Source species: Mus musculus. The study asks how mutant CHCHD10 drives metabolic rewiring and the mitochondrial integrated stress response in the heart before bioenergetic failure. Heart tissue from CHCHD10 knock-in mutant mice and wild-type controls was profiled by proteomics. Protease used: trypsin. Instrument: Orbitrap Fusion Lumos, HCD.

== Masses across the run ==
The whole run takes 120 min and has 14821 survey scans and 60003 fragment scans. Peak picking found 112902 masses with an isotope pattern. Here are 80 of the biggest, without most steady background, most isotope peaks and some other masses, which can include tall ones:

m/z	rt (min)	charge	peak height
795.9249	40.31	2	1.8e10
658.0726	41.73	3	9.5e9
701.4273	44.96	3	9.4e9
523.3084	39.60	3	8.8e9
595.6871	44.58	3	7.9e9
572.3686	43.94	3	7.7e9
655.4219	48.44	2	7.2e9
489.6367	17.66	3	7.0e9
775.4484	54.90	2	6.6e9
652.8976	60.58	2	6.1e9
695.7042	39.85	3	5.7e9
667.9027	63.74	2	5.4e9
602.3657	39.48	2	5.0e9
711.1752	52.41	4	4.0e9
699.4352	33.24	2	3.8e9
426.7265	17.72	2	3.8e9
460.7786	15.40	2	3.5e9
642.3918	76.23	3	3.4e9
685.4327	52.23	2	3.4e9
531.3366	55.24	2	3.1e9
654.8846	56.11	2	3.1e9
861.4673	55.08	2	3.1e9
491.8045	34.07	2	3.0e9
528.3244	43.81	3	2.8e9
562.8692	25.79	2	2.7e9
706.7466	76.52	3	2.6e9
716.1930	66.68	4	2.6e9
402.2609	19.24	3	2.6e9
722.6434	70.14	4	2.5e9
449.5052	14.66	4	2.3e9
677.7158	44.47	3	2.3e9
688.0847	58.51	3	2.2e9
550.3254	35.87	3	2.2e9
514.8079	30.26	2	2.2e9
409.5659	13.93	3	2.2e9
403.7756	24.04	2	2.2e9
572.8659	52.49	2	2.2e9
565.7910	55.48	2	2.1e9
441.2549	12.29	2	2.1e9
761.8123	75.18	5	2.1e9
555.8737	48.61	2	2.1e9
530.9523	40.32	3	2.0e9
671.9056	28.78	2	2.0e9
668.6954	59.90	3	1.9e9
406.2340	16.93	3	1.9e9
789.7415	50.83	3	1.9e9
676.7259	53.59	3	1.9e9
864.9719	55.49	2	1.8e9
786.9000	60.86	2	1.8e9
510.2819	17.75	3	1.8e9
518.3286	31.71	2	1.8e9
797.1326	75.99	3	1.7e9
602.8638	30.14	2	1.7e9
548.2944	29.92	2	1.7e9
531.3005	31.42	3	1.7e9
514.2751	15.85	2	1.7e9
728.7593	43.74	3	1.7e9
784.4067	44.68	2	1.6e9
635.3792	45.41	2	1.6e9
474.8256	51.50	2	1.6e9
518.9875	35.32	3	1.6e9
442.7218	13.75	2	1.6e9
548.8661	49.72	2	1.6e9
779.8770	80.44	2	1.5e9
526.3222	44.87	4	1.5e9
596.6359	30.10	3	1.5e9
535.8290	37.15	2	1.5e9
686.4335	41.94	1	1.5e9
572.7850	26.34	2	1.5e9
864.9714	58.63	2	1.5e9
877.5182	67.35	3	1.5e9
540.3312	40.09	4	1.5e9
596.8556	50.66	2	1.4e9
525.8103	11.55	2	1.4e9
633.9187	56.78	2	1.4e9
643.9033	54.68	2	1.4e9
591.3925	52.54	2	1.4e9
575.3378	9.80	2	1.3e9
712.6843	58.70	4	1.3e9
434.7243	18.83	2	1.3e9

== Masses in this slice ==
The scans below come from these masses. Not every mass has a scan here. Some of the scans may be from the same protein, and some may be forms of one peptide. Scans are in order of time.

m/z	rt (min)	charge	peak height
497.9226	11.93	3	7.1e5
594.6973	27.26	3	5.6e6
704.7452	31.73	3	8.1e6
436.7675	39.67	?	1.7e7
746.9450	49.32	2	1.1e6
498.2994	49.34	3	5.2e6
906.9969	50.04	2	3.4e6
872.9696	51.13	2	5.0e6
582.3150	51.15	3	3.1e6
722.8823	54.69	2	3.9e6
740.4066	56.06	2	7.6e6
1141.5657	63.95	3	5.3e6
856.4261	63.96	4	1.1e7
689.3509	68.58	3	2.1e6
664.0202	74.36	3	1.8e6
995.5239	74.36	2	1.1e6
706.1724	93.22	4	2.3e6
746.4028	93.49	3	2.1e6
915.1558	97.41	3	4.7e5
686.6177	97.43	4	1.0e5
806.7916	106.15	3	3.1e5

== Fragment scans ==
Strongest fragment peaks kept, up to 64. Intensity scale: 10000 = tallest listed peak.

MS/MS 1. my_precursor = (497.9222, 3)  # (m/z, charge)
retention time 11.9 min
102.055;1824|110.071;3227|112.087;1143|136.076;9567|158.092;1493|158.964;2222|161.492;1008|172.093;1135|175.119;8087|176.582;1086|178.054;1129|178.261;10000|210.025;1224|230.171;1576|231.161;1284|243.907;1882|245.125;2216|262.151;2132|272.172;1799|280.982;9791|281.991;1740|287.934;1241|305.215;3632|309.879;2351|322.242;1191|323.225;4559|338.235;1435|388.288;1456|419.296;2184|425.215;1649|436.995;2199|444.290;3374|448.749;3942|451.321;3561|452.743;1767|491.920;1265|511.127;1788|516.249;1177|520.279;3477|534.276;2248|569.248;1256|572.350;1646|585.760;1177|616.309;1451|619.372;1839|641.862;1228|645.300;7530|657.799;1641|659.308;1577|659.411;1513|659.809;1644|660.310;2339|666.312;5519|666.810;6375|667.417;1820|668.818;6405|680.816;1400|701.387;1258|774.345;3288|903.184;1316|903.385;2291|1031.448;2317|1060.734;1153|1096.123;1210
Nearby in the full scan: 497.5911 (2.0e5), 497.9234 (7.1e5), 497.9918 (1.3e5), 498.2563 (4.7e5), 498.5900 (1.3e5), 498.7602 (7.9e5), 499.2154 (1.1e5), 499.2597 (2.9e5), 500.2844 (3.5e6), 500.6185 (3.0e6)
Identified fragments:
m/z 175.119: y1 +R
m/z 262.151: y2 +S
m/z 425.215: y3 +Y
m/z 645.300: y5 +GY
m/z 774.345: y6 +E
m/z 903.385: y7 +E
m/z 1031.448: y8 +Q
m/z 231.161: b1^2 +(tmtpro)-R
m/z 452.743: b5^2
m/z 534.276: b6^2 +Y
m/z 158.092: y1-17
m/z 245.125: y2-17
m/z 572.350: b2-17
m/z 701.387: b3-17
m/z 491.920: precursor-18^3
m/z 102.055: immonium E
m/z 112.087: immonium R-17
m/z 136.076: immonium Y
m/z 305.215: tag ion
Shortlist:
1. (tmtpro)-RQEEGYYSR, probability 99%
Source protein: Afadin (Afdn, Q9QZQ1)

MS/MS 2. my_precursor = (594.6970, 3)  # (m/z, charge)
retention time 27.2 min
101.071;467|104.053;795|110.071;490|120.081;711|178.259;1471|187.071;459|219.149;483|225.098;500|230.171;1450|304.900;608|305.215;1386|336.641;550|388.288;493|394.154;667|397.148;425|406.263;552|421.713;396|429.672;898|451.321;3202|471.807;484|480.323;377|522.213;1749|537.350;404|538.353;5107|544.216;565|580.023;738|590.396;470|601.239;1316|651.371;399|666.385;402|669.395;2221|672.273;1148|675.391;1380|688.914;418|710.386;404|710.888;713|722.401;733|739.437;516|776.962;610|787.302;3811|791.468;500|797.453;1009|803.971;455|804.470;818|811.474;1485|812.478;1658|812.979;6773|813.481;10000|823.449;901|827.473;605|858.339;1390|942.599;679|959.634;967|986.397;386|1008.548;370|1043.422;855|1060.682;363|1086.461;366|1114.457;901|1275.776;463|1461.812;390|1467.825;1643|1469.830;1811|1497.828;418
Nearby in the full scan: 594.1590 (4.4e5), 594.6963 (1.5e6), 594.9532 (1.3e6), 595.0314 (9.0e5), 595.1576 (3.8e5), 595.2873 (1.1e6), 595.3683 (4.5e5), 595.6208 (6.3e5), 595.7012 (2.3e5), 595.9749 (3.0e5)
Identified fragments:
m/z 451.321: y1 +K(tmtpro)
m/z 959.634: y6
m/z 480.323: y6^2
m/z 1060.682: y7 +T
m/z 1275.776: y10 +SGA
m/z 688.914: y11^2 +T
m/z 406.263: b1 +(tmtpro)-T
m/z 651.371: b4 +TSG
m/z 722.401: b5 +A
m/z 823.449: b6 +T
m/z 666.385: b11^2
m/z 590.396: y2-17
m/z 942.599: y6-17
m/z 471.807: y6-17^2
m/z 305.215: tag ion
Shortlist:
1. (tmtpro)-TTSGATPAAIRK(tmtpro), probability 90%
Source protein: Macrophage-capping protein (Capg, Q99LB4)

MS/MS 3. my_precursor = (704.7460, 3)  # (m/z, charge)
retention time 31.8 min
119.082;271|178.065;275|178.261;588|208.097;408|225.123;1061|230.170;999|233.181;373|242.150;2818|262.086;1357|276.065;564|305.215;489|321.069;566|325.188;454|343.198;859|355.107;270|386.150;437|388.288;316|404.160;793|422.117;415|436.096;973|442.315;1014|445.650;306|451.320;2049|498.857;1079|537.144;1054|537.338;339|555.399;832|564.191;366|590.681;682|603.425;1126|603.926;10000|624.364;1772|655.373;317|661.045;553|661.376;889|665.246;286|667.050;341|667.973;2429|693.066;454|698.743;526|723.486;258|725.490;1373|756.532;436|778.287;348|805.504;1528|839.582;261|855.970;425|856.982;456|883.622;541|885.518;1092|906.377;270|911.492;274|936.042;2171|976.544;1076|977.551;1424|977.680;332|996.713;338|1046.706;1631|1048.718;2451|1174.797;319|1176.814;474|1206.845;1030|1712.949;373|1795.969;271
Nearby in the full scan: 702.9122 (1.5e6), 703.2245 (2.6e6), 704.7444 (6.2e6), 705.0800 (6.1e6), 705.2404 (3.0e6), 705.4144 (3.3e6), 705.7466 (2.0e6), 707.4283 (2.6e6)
Identified fragments: -
Shortlist: no reliable match

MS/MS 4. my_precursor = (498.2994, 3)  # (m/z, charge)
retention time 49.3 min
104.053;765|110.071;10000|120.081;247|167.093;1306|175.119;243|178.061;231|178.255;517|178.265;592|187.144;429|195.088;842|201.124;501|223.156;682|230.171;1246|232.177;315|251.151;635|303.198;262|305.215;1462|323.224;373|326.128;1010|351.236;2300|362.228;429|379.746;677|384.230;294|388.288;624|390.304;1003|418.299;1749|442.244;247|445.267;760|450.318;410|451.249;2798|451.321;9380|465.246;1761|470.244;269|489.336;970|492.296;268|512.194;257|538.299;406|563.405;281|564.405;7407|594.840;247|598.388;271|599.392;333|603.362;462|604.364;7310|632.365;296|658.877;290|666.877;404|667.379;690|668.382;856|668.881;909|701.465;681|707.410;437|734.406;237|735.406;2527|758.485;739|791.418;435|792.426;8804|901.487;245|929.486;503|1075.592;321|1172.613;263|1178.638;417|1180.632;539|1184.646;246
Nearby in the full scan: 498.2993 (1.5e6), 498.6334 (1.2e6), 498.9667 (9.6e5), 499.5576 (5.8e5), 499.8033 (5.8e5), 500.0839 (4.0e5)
Identified fragments:
m/z 451.321: y1 +K(tmtpro)
m/z 564.405: y2 +L
m/z 701.465: y3 +H
m/z 351.236: y3^2
m/z 758.485: y4 +G
m/z 379.746: y4^2
m/z 445.267: y5^2 +M
m/z 1075.592: y7 +AD
m/z 538.299: y7^2
m/z 418.299: b1 +(tmtpro)-I
m/z 489.336: b2 +A
m/z 604.364: b3 +D
m/z 735.406: b4 +M
m/z 792.426: b5 +G
m/z 929.486: b6 +H
m/z 465.246: b6^2
m/z 390.304: a1
m/z 707.410: a4
m/z 901.487: a6
m/z 492.296: precursor-18^3
m/z 167.093: GH-28 internal
m/z 195.088: GH internal
m/z 223.156: HL-28 internal
m/z 251.151: HL internal
m/z 326.128: MGH internal
m/z 104.053: immonium M
m/z 110.071: immonium H
m/z 305.215: tag ion
Shortlist:
1. (tmtpro)-IADMGHLK(tmtpro), probability 99%
Source protein: Polypeptide N-acetylgalactosaminyltransferase 5 (Galnt5, Q8C102) (or a close relative)

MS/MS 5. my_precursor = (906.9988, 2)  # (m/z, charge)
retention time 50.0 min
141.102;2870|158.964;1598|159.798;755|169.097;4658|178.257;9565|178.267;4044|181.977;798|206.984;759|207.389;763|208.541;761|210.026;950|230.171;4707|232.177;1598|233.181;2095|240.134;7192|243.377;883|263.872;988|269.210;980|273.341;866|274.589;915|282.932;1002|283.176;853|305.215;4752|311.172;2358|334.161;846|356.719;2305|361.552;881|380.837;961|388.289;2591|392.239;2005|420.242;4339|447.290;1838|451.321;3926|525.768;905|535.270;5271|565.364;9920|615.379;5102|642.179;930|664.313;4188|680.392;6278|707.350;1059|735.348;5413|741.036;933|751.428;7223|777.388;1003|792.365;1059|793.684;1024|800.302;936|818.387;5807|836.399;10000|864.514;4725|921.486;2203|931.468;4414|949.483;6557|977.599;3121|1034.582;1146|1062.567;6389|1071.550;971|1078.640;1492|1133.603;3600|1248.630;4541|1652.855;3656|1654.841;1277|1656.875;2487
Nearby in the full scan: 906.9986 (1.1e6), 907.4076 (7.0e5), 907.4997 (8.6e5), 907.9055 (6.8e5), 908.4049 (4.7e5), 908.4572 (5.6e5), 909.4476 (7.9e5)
Identified fragments:
m/z 451.321: y1 +K(tmtpro)
m/z 565.364: y2 +N
m/z 680.392: y3 +D
m/z 751.428: y4 +A
m/z 864.514: y5 +L
m/z 977.599: y6 +I
m/z 1078.640: y7 +T
m/z 420.242: b1 +(tmtpro)-D
m/z 535.270: b2 +D
m/z 664.313: b3 +E
m/z 735.348: b4 +A
m/z 836.399: b5 +T
m/z 949.483: b6 +I
m/z 1062.567: b7 +L
m/z 1133.603: b8 +A
m/z 1248.630: b9 +D
m/z 818.387: b5-18
m/z 931.468: b6-18
m/z 707.350: a4
m/z 921.486: a6
m/z 305.215: tag ion
Shortlist:
1. (tmtpro)-DDEATILADNK(tmtpro), probability 99%
Source protein: Immunoglobulin J chain (Jchain, P01592)

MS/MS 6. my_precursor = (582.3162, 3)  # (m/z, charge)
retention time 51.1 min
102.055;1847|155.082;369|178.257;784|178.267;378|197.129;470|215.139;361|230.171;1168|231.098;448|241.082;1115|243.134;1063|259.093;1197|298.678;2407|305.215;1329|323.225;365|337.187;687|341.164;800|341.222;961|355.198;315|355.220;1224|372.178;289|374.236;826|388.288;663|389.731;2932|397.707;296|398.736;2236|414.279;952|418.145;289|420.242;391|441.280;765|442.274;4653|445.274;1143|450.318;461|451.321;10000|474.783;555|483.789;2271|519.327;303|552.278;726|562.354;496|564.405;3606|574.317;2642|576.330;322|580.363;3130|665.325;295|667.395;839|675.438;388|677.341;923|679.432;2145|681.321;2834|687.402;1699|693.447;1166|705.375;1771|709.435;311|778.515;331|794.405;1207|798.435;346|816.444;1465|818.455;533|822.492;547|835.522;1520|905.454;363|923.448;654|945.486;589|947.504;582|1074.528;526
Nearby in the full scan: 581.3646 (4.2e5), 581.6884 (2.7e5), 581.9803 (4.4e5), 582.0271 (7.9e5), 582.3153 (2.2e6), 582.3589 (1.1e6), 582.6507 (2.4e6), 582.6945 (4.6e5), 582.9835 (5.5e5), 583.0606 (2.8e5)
Identified fragments:
m/z 451.321: y1 +K(tmtpro)
m/z 564.405: y2 +L
m/z 693.447: y3 +E
m/z 822.492: y4 +E
m/z 552.278: b2 +(tmtpro)-C(cam)S
m/z 681.321: b3 +E
m/z 794.405: b4 +L
m/z 923.448: b5 +E
m/z 675.438: y3-18
m/z 372.178: ELE internal
m/z 102.055: immonium E
m/z 305.215: tag ion
Shortlist:
1. (tmtpro)-C(cam)SELEEELK(tmtpro), probability 99%
Source protein: Tropomyosin alpha-3 chain (Tpm3, P21107)

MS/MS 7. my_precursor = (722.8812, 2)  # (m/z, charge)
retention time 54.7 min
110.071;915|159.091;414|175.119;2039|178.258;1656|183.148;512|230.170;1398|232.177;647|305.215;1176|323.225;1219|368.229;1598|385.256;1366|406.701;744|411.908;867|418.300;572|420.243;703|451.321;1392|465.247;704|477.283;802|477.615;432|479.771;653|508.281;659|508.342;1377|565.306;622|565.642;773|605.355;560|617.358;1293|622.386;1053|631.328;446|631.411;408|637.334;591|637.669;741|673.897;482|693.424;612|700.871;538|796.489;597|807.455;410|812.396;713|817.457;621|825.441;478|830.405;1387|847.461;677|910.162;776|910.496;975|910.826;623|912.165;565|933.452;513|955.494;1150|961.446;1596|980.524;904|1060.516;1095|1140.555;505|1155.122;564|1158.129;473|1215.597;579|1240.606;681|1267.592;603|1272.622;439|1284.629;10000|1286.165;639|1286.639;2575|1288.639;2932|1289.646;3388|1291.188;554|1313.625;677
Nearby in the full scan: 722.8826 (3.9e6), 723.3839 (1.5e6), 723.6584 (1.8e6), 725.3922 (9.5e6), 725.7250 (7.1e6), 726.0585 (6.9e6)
Identified fragments:
m/z 175.119: y1 +R
m/z 385.256: y3 +PL
m/z 817.457: y7
m/z 980.524: y8 +Y
m/z 465.247: b1 +(tmtpro)-C(cam)
m/z 830.405: b4 +YTT
m/z 961.446: b5 +M
m/z 1060.516: b6 +V
m/z 368.229: y3-17
m/z 812.396: b4-18
m/z 933.452: a5
m/z 305.215: tag ion
Shortlist:
1. (tmtpro)-C(cam)YTTMVPLR, probability 90%
Source protein: Immunoglobulin J chain (Jchain, P01592)

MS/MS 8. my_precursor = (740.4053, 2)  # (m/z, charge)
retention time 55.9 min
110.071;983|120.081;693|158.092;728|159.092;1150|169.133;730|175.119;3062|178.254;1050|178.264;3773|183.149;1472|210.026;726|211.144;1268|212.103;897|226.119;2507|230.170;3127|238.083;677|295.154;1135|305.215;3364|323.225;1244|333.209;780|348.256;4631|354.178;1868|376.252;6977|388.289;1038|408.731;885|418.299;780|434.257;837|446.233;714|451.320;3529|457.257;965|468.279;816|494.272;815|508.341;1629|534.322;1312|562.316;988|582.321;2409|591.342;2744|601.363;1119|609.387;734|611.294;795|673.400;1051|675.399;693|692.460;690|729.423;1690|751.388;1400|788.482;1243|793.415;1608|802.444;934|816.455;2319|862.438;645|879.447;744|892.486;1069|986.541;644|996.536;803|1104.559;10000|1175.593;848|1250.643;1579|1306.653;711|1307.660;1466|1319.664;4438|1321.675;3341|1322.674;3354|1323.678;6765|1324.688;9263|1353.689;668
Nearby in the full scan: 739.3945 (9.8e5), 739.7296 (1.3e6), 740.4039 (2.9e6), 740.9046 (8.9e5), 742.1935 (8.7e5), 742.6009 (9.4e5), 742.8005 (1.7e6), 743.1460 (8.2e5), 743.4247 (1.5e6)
Identified fragments:
m/z 175.119: y1 +R
m/z 494.272: y4 +TFA
m/z 751.388: y6 +WA
m/z 879.447: y7 +Q
m/z 1104.559: y9 +PQ
m/z 376.252: b1 +(tmtpro)-A
m/z 601.363: b3 +PQ
m/z 729.423: b4 +Q
m/z 986.541: b6 +WA
m/z 158.092: y1-17
m/z 348.256: a1
m/z 354.178: PQQ internal
m/z 611.294: PQQWA internal
m/z 120.081: immonium F
m/z 159.092: immonium W
m/z 305.215: tag ion
Shortlist:
1. (tmtpro)-APQQWATFAR, probability 99%
Source protein: Large ribosomal subunit protein uL13m (Mrpl13, Q9D1P0)

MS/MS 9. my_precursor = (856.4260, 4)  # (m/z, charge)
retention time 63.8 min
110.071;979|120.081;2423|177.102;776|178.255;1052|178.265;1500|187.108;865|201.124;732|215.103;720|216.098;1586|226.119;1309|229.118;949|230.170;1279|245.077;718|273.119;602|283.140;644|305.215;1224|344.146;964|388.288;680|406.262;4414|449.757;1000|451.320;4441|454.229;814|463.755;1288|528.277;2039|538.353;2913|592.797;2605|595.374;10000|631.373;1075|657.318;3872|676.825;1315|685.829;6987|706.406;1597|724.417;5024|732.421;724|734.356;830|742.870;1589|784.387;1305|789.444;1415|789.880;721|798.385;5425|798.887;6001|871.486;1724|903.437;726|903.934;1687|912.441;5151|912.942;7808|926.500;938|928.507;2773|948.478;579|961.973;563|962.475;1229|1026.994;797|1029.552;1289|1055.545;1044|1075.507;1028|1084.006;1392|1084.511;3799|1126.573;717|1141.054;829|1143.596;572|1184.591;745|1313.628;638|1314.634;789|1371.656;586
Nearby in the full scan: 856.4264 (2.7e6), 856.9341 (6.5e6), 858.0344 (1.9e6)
Identified fragments:
m/z 451.320: y1 +K(tmtpro)
m/z 538.353: y2 +S
m/z 595.374: y3 +G
m/z 724.417: y4 +E
m/z 871.486: y5 +F
m/z 928.507: y6 +G
m/z 1029.552: y7 +T
m/z 1143.596: y8 +N
m/z 406.262: b1 +(tmtpro)-T
m/z 631.373: b4 +PGA
m/z 732.421: b5 +T
m/z 789.444: b6 +G
m/z 926.500: b7 +H
m/z 463.755: b7^2
m/z 1055.545: b8 +E
m/z 528.277: b8^2
m/z 1184.591: b9 +E
m/z 592.797: b9^2
m/z 1313.628: b10 +E
m/z 657.318: b10^2
m/z 685.829: b11^2 +G
m/z 734.356: b12^2 +P
m/z 798.385: b13^2 +Q
m/z 912.441: b15^2 +LD
m/z 961.973: b16^2 +V
m/z 1084.006: b18^2 +ED
m/z 706.406: y4-18
m/z 1126.573: y8-17
m/z 676.825: b11-18^2
m/z 903.437: b15-18^2
m/z 903.934: b15-17^2
m/z 187.108: DV-28 internal
m/z 201.124: LD-28 internal
m/z 215.103: DV internal
m/z 216.098: NT internal
m/z 226.119: PQ internal
m/z 229.118: LD internal
m/z 245.077: ED internal
m/z 273.119: NTG internal
m/z 283.140: GPQ internal
m/z 344.146: DVE internal
m/z 454.229: PQLD internal
m/z 110.071: immonium H
m/z 120.081: immonium F
m/z 305.215: tag ion
m/z 798.887: b13^2 13C
m/z 912.942: b15^2 13C
m/z 962.475: b16^2 13C
m/z 1314.634: b10 13C
Shortlist:
1. (tmtpro)-TPGATGHEEEGPQLDVEDLNTGFEGSK(tmtpro), probability 99%
Source protein: Isoform 2 of Sarcalumenin (Srl, Q7TQ48-1)

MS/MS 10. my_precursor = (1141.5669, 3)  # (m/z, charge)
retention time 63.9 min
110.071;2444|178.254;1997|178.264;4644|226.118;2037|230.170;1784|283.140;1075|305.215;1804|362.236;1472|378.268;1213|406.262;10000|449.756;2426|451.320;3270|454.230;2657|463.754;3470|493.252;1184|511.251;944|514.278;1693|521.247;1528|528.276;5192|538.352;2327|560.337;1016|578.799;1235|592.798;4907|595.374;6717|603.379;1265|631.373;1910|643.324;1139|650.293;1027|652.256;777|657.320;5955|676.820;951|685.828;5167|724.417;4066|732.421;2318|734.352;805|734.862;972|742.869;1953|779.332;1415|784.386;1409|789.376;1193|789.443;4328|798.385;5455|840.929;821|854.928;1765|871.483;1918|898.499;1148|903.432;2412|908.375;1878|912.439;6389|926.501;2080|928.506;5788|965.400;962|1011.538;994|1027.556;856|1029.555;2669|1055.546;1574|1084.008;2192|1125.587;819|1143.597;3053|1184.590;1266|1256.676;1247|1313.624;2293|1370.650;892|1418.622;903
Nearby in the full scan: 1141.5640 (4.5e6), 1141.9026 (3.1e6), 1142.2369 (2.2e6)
Same neutral mass as scan 9, in a different charge state and at about the same time. The peaks in common include scan 9's y1, y2, y3, y4, y5, y6, y7 and y8.
Identified fragments:
m/z 451.320: y1 +K(tmtpro)
m/z 538.352: y2 +S
m/z 595.374: y3 +G
m/z 724.417: y4 +E
m/z 871.483: y5 +F
m/z 928.506: y6 +G
m/z 1029.555: y7 +T
m/z 1143.597: y8 +N
m/z 1256.676: y9 +L
m/z 406.262: b1 +(tmtpro)-T
m/z 560.337: b3 +PG
m/z 631.373: b4 +A
m/z 732.421: b5 +T
m/z 789.443: b6 +G
m/z 926.501: b7 +H
m/z 463.754: b7^2
m/z 1055.546: b8 +E
m/z 528.276: b8^2
m/z 1184.590: b9 +E
m/z 592.798: b9^2
m/z 1313.624: b10 +E
m/z 657.320: b10^2
m/z 1370.650: b11 +G
m/z 685.828: b11^2
m/z 734.352: b12^2 +P
m/z 798.385: b13^2 +Q
m/z 854.928: b14^2 +L
m/z 912.439: b15^2 +D
m/z 1084.008: b18^2 +VED
m/z 1011.538: y7-18
m/z 1125.587: y8-18
m/z 676.820: b11-18^2
m/z 789.376: b13-18^2
m/z 903.432: b15-18^2
m/z 378.268: a1
m/z 603.379: a4
m/z 1027.556: a8
m/z 226.118: PQ internal
m/z 283.140: GPQ internal
m/z 454.230: PQLD internal
m/z 521.247: PGATGH internal
m/z 110.071: immonium H
m/z 305.215: tag ion
Shortlist:
1. (tmtpro)-TPGATGHEEEGPQLDVEDLNTGFEGSK(tmtpro), probability 99%
Source protein: Isoform 2 of Sarcalumenin (Srl, Q7TQ48-1)

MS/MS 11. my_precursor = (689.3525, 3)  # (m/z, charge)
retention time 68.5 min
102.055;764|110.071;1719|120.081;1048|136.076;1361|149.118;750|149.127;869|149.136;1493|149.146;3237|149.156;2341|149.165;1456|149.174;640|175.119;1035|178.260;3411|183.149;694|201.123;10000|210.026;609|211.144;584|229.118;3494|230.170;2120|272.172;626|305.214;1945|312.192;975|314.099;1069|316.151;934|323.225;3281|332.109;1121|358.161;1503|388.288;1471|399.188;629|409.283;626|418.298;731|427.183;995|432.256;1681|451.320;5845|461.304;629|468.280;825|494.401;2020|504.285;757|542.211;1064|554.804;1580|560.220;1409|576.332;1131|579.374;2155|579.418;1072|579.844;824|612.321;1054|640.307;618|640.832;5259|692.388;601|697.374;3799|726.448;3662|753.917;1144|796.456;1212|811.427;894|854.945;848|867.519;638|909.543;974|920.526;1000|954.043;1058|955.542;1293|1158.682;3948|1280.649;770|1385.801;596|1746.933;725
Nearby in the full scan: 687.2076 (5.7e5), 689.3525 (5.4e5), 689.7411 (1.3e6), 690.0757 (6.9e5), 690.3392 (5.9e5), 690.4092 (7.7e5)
Identified fragments:
m/z 451.320: y1 +K(tmtpro)
m/z 579.374: y2 +Q
m/z 726.448: y3 +F
m/z 432.256: y4^2 +H
m/z 920.526: y5 +G
m/z 504.285: y6^2 +S
m/z 554.804: y7^2 +T
m/z 612.321: y8^2 +D
m/z 1280.649: y9 +G
m/z 640.832: y9^2
m/z 697.374: y10^2 +I
m/z 753.917: y11^2 +I
m/z 811.427: y12^2 +D
m/z 854.945: y13^2 +S
m/z 229.118: b2 +DL
m/z 358.161: b3 +E
m/z 560.220: b5 +SD
m/z 427.183: b4-18
m/z 542.211: b5-18
m/z 201.123: a2
m/z 314.099: ESD-18 internal
m/z 316.151: SDI internal
m/z 332.109: ESD internal
m/z 102.055: immonium E
m/z 110.071: immonium H
m/z 120.081: immonium F
m/z 305.214: tag ion
Shortlist:
1. DLESDIIGDTSGHFQK(tmtpro), probability 99%
Source protein: Annexin A6 (Anxa6, P14824)

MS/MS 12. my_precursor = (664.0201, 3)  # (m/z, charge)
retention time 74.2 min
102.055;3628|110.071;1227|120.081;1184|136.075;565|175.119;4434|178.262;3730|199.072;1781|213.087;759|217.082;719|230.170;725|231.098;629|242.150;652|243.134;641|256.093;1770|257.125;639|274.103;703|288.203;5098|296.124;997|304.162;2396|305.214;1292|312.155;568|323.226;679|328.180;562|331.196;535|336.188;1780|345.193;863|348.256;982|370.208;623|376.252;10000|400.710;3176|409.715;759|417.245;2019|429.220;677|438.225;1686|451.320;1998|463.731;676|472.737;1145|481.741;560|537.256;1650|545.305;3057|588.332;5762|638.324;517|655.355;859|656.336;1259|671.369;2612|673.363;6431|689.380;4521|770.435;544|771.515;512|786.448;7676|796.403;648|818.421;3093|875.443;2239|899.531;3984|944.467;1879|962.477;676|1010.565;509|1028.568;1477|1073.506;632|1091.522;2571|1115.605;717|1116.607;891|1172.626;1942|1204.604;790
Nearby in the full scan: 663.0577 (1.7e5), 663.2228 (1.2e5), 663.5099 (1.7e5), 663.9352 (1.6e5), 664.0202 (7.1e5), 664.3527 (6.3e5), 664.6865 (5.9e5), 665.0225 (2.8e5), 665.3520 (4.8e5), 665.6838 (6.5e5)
Identified fragments:
m/z 175.119: y1 +R
m/z 304.162: y2 +E
m/z 417.245: y3 +L
m/z 545.305: y4 +Q
m/z 673.363: y5 +Q
m/z 786.448: y6 +L
m/z 899.531: y7 +L
m/z 1028.568: y8 +E
m/z 1115.605: y9 +S
m/z 1172.626: y10 +G
m/z 376.252: b1 +(tmtpro)-A
m/z 588.332: b3 +PD
m/z 689.380: b4 +T
m/z 818.421: b5 +E
m/z 875.443: b6 +G
m/z 962.477: b7 +S
m/z 1091.522: b8 +E
m/z 1204.604: b9 +L
m/z 655.355: y5-18
m/z 656.336: y5-17
m/z 328.180: y5-18^2
m/z 1010.565: y8-18
m/z 671.369: b4-18
m/z 944.467: b7-18
m/z 1073.506: b8-18
m/z 348.256: a1
m/z 199.072: DT-18 internal
m/z 213.087: PD internal
m/z 217.082: DT internal
m/z 231.098: TE internal
m/z 242.150: LQ internal
m/z 243.134: EL internal
m/z 256.093: EGS-18 internal
m/z 257.125: QQ internal
m/z 274.103: EGS internal
m/z 370.208: LQQ internal
m/z 102.055: immonium E
m/z 305.214: tag ion
m/z 1116.607: y9 13C
Shortlist:
1. (tmtpro)-APDTEGSELLQQLER, probability 99%
Source protein: Cytosolic iron-sulfur assembly component 3 (Ciao3, Q7TMW6)

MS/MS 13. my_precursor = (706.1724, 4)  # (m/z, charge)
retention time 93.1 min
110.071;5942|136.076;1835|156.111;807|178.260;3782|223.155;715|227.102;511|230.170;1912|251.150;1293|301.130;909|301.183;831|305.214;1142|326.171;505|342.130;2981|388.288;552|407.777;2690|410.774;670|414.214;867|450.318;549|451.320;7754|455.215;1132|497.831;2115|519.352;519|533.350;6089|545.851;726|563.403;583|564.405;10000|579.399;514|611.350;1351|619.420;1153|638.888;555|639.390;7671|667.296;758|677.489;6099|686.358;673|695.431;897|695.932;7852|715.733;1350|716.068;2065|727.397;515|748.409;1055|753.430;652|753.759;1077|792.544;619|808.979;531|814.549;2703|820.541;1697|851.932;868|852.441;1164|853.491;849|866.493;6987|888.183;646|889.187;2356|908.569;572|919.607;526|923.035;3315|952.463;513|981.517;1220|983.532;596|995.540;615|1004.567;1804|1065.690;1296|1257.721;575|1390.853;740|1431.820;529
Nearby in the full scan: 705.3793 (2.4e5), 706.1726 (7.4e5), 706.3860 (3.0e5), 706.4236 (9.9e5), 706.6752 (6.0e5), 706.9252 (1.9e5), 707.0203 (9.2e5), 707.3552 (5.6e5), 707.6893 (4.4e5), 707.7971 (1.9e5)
Identified fragments:
m/z 451.320: y1 +K(tmtpro)
m/z 564.405: y2 +I
m/z 677.489: y3 +L
m/z 814.549: y4 +H
m/z 407.777: y4^2
m/z 545.851: y6^2 +LY
m/z 1431.820: y9 +PED
m/z 497.831: b4^2
m/z 1065.690: b5 +A
m/z 533.350: b5^2
m/z 639.390: b7^2 +PD
m/z 1390.853: b8 +L
m/z 695.932: b8^2
m/z 808.979: b10^2 +PE
m/z 866.493: b11^2 +D
m/z 923.035: b12^2 +L
m/z 1004.567: b13^2 +Y
m/z 715.733: b14^3 +H
m/z 753.430: b15^3 +L
m/z 223.155: HL-28 internal
m/z 227.102: PE internal
m/z 251.150: HL internal
m/z 301.130: YH internal
m/z 326.171: PDL internal
m/z 342.130: PED internal
m/z 414.214: LYH internal
m/z 455.215: DLPE internal
m/z 667.296: PDLPED internal
m/z 110.071: immonium H
m/z 136.076: immonium Y
m/z 305.214: tag ion
m/z 716.068: b14^3 13C
m/z 753.759: b15^3 13C
Shortlist:
1. (tmtpro)-SK(tmtpro)GLAPDLPEDLYHLIK(tmtpro), probability 99%
Source protein: Small ribosomal subunit protein uS15 (Rps13, P62301)

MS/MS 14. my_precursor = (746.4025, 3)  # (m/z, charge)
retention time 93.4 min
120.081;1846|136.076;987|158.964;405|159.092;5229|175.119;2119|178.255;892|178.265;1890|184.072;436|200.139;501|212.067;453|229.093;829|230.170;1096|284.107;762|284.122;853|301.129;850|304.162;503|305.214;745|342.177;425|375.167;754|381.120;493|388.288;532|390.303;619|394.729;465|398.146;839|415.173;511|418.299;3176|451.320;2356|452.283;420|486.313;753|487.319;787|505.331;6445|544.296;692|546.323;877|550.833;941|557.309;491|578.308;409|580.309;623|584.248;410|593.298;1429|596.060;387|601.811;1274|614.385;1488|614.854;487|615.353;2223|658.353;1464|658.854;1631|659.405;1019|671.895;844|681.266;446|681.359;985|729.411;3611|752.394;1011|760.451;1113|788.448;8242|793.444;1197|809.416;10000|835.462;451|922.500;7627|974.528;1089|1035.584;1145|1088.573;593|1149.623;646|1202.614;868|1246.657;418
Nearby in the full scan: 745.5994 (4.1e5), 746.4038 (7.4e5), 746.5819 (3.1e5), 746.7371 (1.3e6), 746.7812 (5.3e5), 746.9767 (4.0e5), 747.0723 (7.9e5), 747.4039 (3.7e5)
Identified fragments:
m/z 175.119: y1 +R
m/z 304.162: y2 +E
m/z 580.309: y4 +YI
m/z 681.359: y5 +T
m/z 752.394: y6 +A
m/z 809.416: y7 +G
m/z 922.500: y8 +I
m/z 1035.584: y9 +L
m/z 1149.623: y10 +N
m/z 418.299: b1 +(tmtpro)-L
m/z 505.331: b2 +S
m/z 659.405: b4 +PG
m/z 788.448: b5 +E
m/z 974.528: b6 +W
m/z 1088.573: b7 +N
m/z 1202.614: b8 +N
m/z 487.319: b2-18
m/z 390.303: a1
m/z 760.451: a5
m/z 229.093: NN internal
m/z 284.122: PGE internal
m/z 301.129: WN internal
m/z 342.177: NNL internal
m/z 415.173: WNN internal
m/z 584.248: PGEWN internal
m/z 136.076: immonium Y
m/z 159.092: immonium W
m/z 305.214: tag ion
Shortlist:
1. (tmtpro)-LSPGEWNNLIGATYIER, probability 99%
Source protein: Threonine synthase-like 1 (Thnsl1, Q8BH55)

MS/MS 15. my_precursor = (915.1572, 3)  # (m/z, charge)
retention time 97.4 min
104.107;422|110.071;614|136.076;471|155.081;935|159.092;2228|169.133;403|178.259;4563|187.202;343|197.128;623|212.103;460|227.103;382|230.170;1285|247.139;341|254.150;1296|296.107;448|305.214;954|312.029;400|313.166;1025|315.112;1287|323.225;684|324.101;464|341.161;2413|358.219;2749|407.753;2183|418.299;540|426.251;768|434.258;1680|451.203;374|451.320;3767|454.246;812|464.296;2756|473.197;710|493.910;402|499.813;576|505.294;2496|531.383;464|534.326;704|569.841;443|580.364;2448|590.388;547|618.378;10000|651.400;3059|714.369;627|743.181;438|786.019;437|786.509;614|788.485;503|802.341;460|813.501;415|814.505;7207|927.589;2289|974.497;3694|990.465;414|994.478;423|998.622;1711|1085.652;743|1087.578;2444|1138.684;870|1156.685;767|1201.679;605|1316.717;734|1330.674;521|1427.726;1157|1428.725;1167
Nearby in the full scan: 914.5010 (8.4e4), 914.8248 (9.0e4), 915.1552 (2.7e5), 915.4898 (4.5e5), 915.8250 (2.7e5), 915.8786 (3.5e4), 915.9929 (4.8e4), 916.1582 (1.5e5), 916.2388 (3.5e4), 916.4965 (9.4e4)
Identified fragments:
m/z 451.320: y1 +K(tmtpro)
m/z 580.364: y2 +E
m/z 651.400: y3 +A
m/z 974.497: y5 +C(cam)Y
m/z 1087.578: y6 +I
m/z 1330.674: y8 +GW
m/z 1427.726: y9 +P
m/z 714.369: y9^2
m/z 434.258: b1 +(tmtpro)-E
m/z 505.294: b2 +A
m/z 618.378: b3 +L
m/z 814.505: b5 +PV
m/z 927.589: b6 +L
m/z 998.622: b7 +A
m/z 1085.652: b8 +S
m/z 1156.685: b9 +A
m/z 1316.717: b10 +C(cam)
m/z 1138.684: b9-18
m/z 590.388: a3
m/z 786.509: a5
m/z 155.081: PG internal
m/z 169.133: PV-28 internal
m/z 197.128: PV internal
m/z 296.107: C(cam)Y-28 internal
m/z 315.112: C(cam)PG internal
m/z 324.101: C(cam)Y internal
m/z 341.161: PGW internal
m/z 454.246: PGWI internal
m/z 136.076: immonium Y
m/z 159.092: immonium W
m/z 305.214: tag ion
m/z 1428.725: y9 13C
Shortlist:
1. (tmtpro)-EALPVLASAC(cam)PGWIC(cam)YAEK(tmtpro), probability 99%
Source protein: Cytosolic iron-sulfur assembly component 3 (Ciao3, Q7TMW6)

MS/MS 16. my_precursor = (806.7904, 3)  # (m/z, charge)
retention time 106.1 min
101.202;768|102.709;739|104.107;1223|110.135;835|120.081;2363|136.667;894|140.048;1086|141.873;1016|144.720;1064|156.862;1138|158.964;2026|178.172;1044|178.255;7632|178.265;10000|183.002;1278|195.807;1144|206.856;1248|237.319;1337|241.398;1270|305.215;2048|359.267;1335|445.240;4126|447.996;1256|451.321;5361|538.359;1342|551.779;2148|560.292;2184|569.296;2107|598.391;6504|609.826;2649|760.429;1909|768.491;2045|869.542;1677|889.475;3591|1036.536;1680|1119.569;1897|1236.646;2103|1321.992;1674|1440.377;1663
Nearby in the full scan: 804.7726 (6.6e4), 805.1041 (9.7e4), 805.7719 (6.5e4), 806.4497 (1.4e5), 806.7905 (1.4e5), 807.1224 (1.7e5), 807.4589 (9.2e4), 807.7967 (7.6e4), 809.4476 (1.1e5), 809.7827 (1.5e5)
Identified fragments:
m/z 451.321: y1 +K(tmtpro)
m/z 598.391: y2 +F
m/z 768.491: y4 +GI
m/z 869.542: y5 +T
m/z 760.429: b4
m/z 889.475: b5 +E
m/z 1036.536: b6 +F
m/z 1236.646: b8 +TV
m/z 1119.569: b7-18
m/z 120.081: immonium F
m/z 305.215: tag ion
Shortlist:
1. (tmtpro)-LNNNEFTVLEATGIFK(tmtpro), probability 99%
Source protein: Slit homolog 2 protein (Slit2, Q9R1B9)

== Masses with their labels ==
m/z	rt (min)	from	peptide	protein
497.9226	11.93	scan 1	(tmtpro)-RQEEGYYSR	Afdn
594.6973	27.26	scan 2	(tmtpro)-TTSGATPAAIRK(tmtpro)	Capg
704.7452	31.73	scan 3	not assigned	-
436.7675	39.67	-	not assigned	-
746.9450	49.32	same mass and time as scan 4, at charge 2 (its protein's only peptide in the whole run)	(tmtpro)-IADMGHLK(tmtpro)	Galnt5 (or a close relative) (rests on one peptide)
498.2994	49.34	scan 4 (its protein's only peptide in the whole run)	(tmtpro)-IADMGHLK(tmtpro)	Galnt5 (or a close relative) (rests on one peptide)
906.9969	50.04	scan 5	(tmtpro)-DDEATILADNK(tmtpro)	Jchain
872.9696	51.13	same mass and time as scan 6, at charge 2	(tmtpro)-C(cam)SELEEELK(tmtpro)	Tpm3
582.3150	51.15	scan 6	(tmtpro)-C(cam)SELEEELK(tmtpro)	Tpm3
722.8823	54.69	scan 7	(tmtpro)-C(cam)YTTMVPLR	Jchain
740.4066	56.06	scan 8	(tmtpro)-APQQWATFAR	Mrpl13
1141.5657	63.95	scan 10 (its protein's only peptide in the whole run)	(tmtpro)-TPGATGHEEEGPQLDVEDLNTGFEGSK(tmtpro)	Srl (rests on one peptide)
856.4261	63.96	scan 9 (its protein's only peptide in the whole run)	(tmtpro)-TPGATGHEEEGPQLDVEDLNTGFEGSK(tmtpro)	Srl (rests on one peptide)
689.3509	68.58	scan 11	DLESDIIGDTSGHFQK(tmtpro)	Anxa6
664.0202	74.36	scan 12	(tmtpro)-APDTEGSELLQQLER	Ciao3
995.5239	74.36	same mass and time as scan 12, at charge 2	(tmtpro)-APDTEGSELLQQLER	Ciao3
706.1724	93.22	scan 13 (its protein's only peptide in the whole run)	(tmtpro)-SK(tmtpro)GLAPDLPEDLYHLIK(tmtpro)	Rps13 (rests on one peptide)
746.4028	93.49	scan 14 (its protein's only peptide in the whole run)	(tmtpro)-LSPGEWNNLIGATYIER	Thnsl1 (rests on one peptide)
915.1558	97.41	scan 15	(tmtpro)-EALPVLASAC(cam)PGWIC(cam)YAEK(tmtpro)	Ciao3
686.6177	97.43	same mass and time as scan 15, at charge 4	(tmtpro)-EALPVLASAC(cam)PGWIC(cam)YAEK(tmtpro)	Ciao3
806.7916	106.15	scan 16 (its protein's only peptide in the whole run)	(tmtpro)-LNNNEFTVLEATGIFK(tmtpro)	Slit2 (rests on one peptide)

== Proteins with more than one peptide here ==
- Scans 5 and 7: 2 peptides of Immunoglobulin J chain (Jchain, P01592). These scans cover residues 23-33 and 131-139 of its 159 residues.
- Scans 12 and 15: 2 peptides of Cytosolic iron-sulfur assembly component 3 (Ciao3, Q7TMW6). These scans cover residues 181-199 and 408-422 of its 476 residues.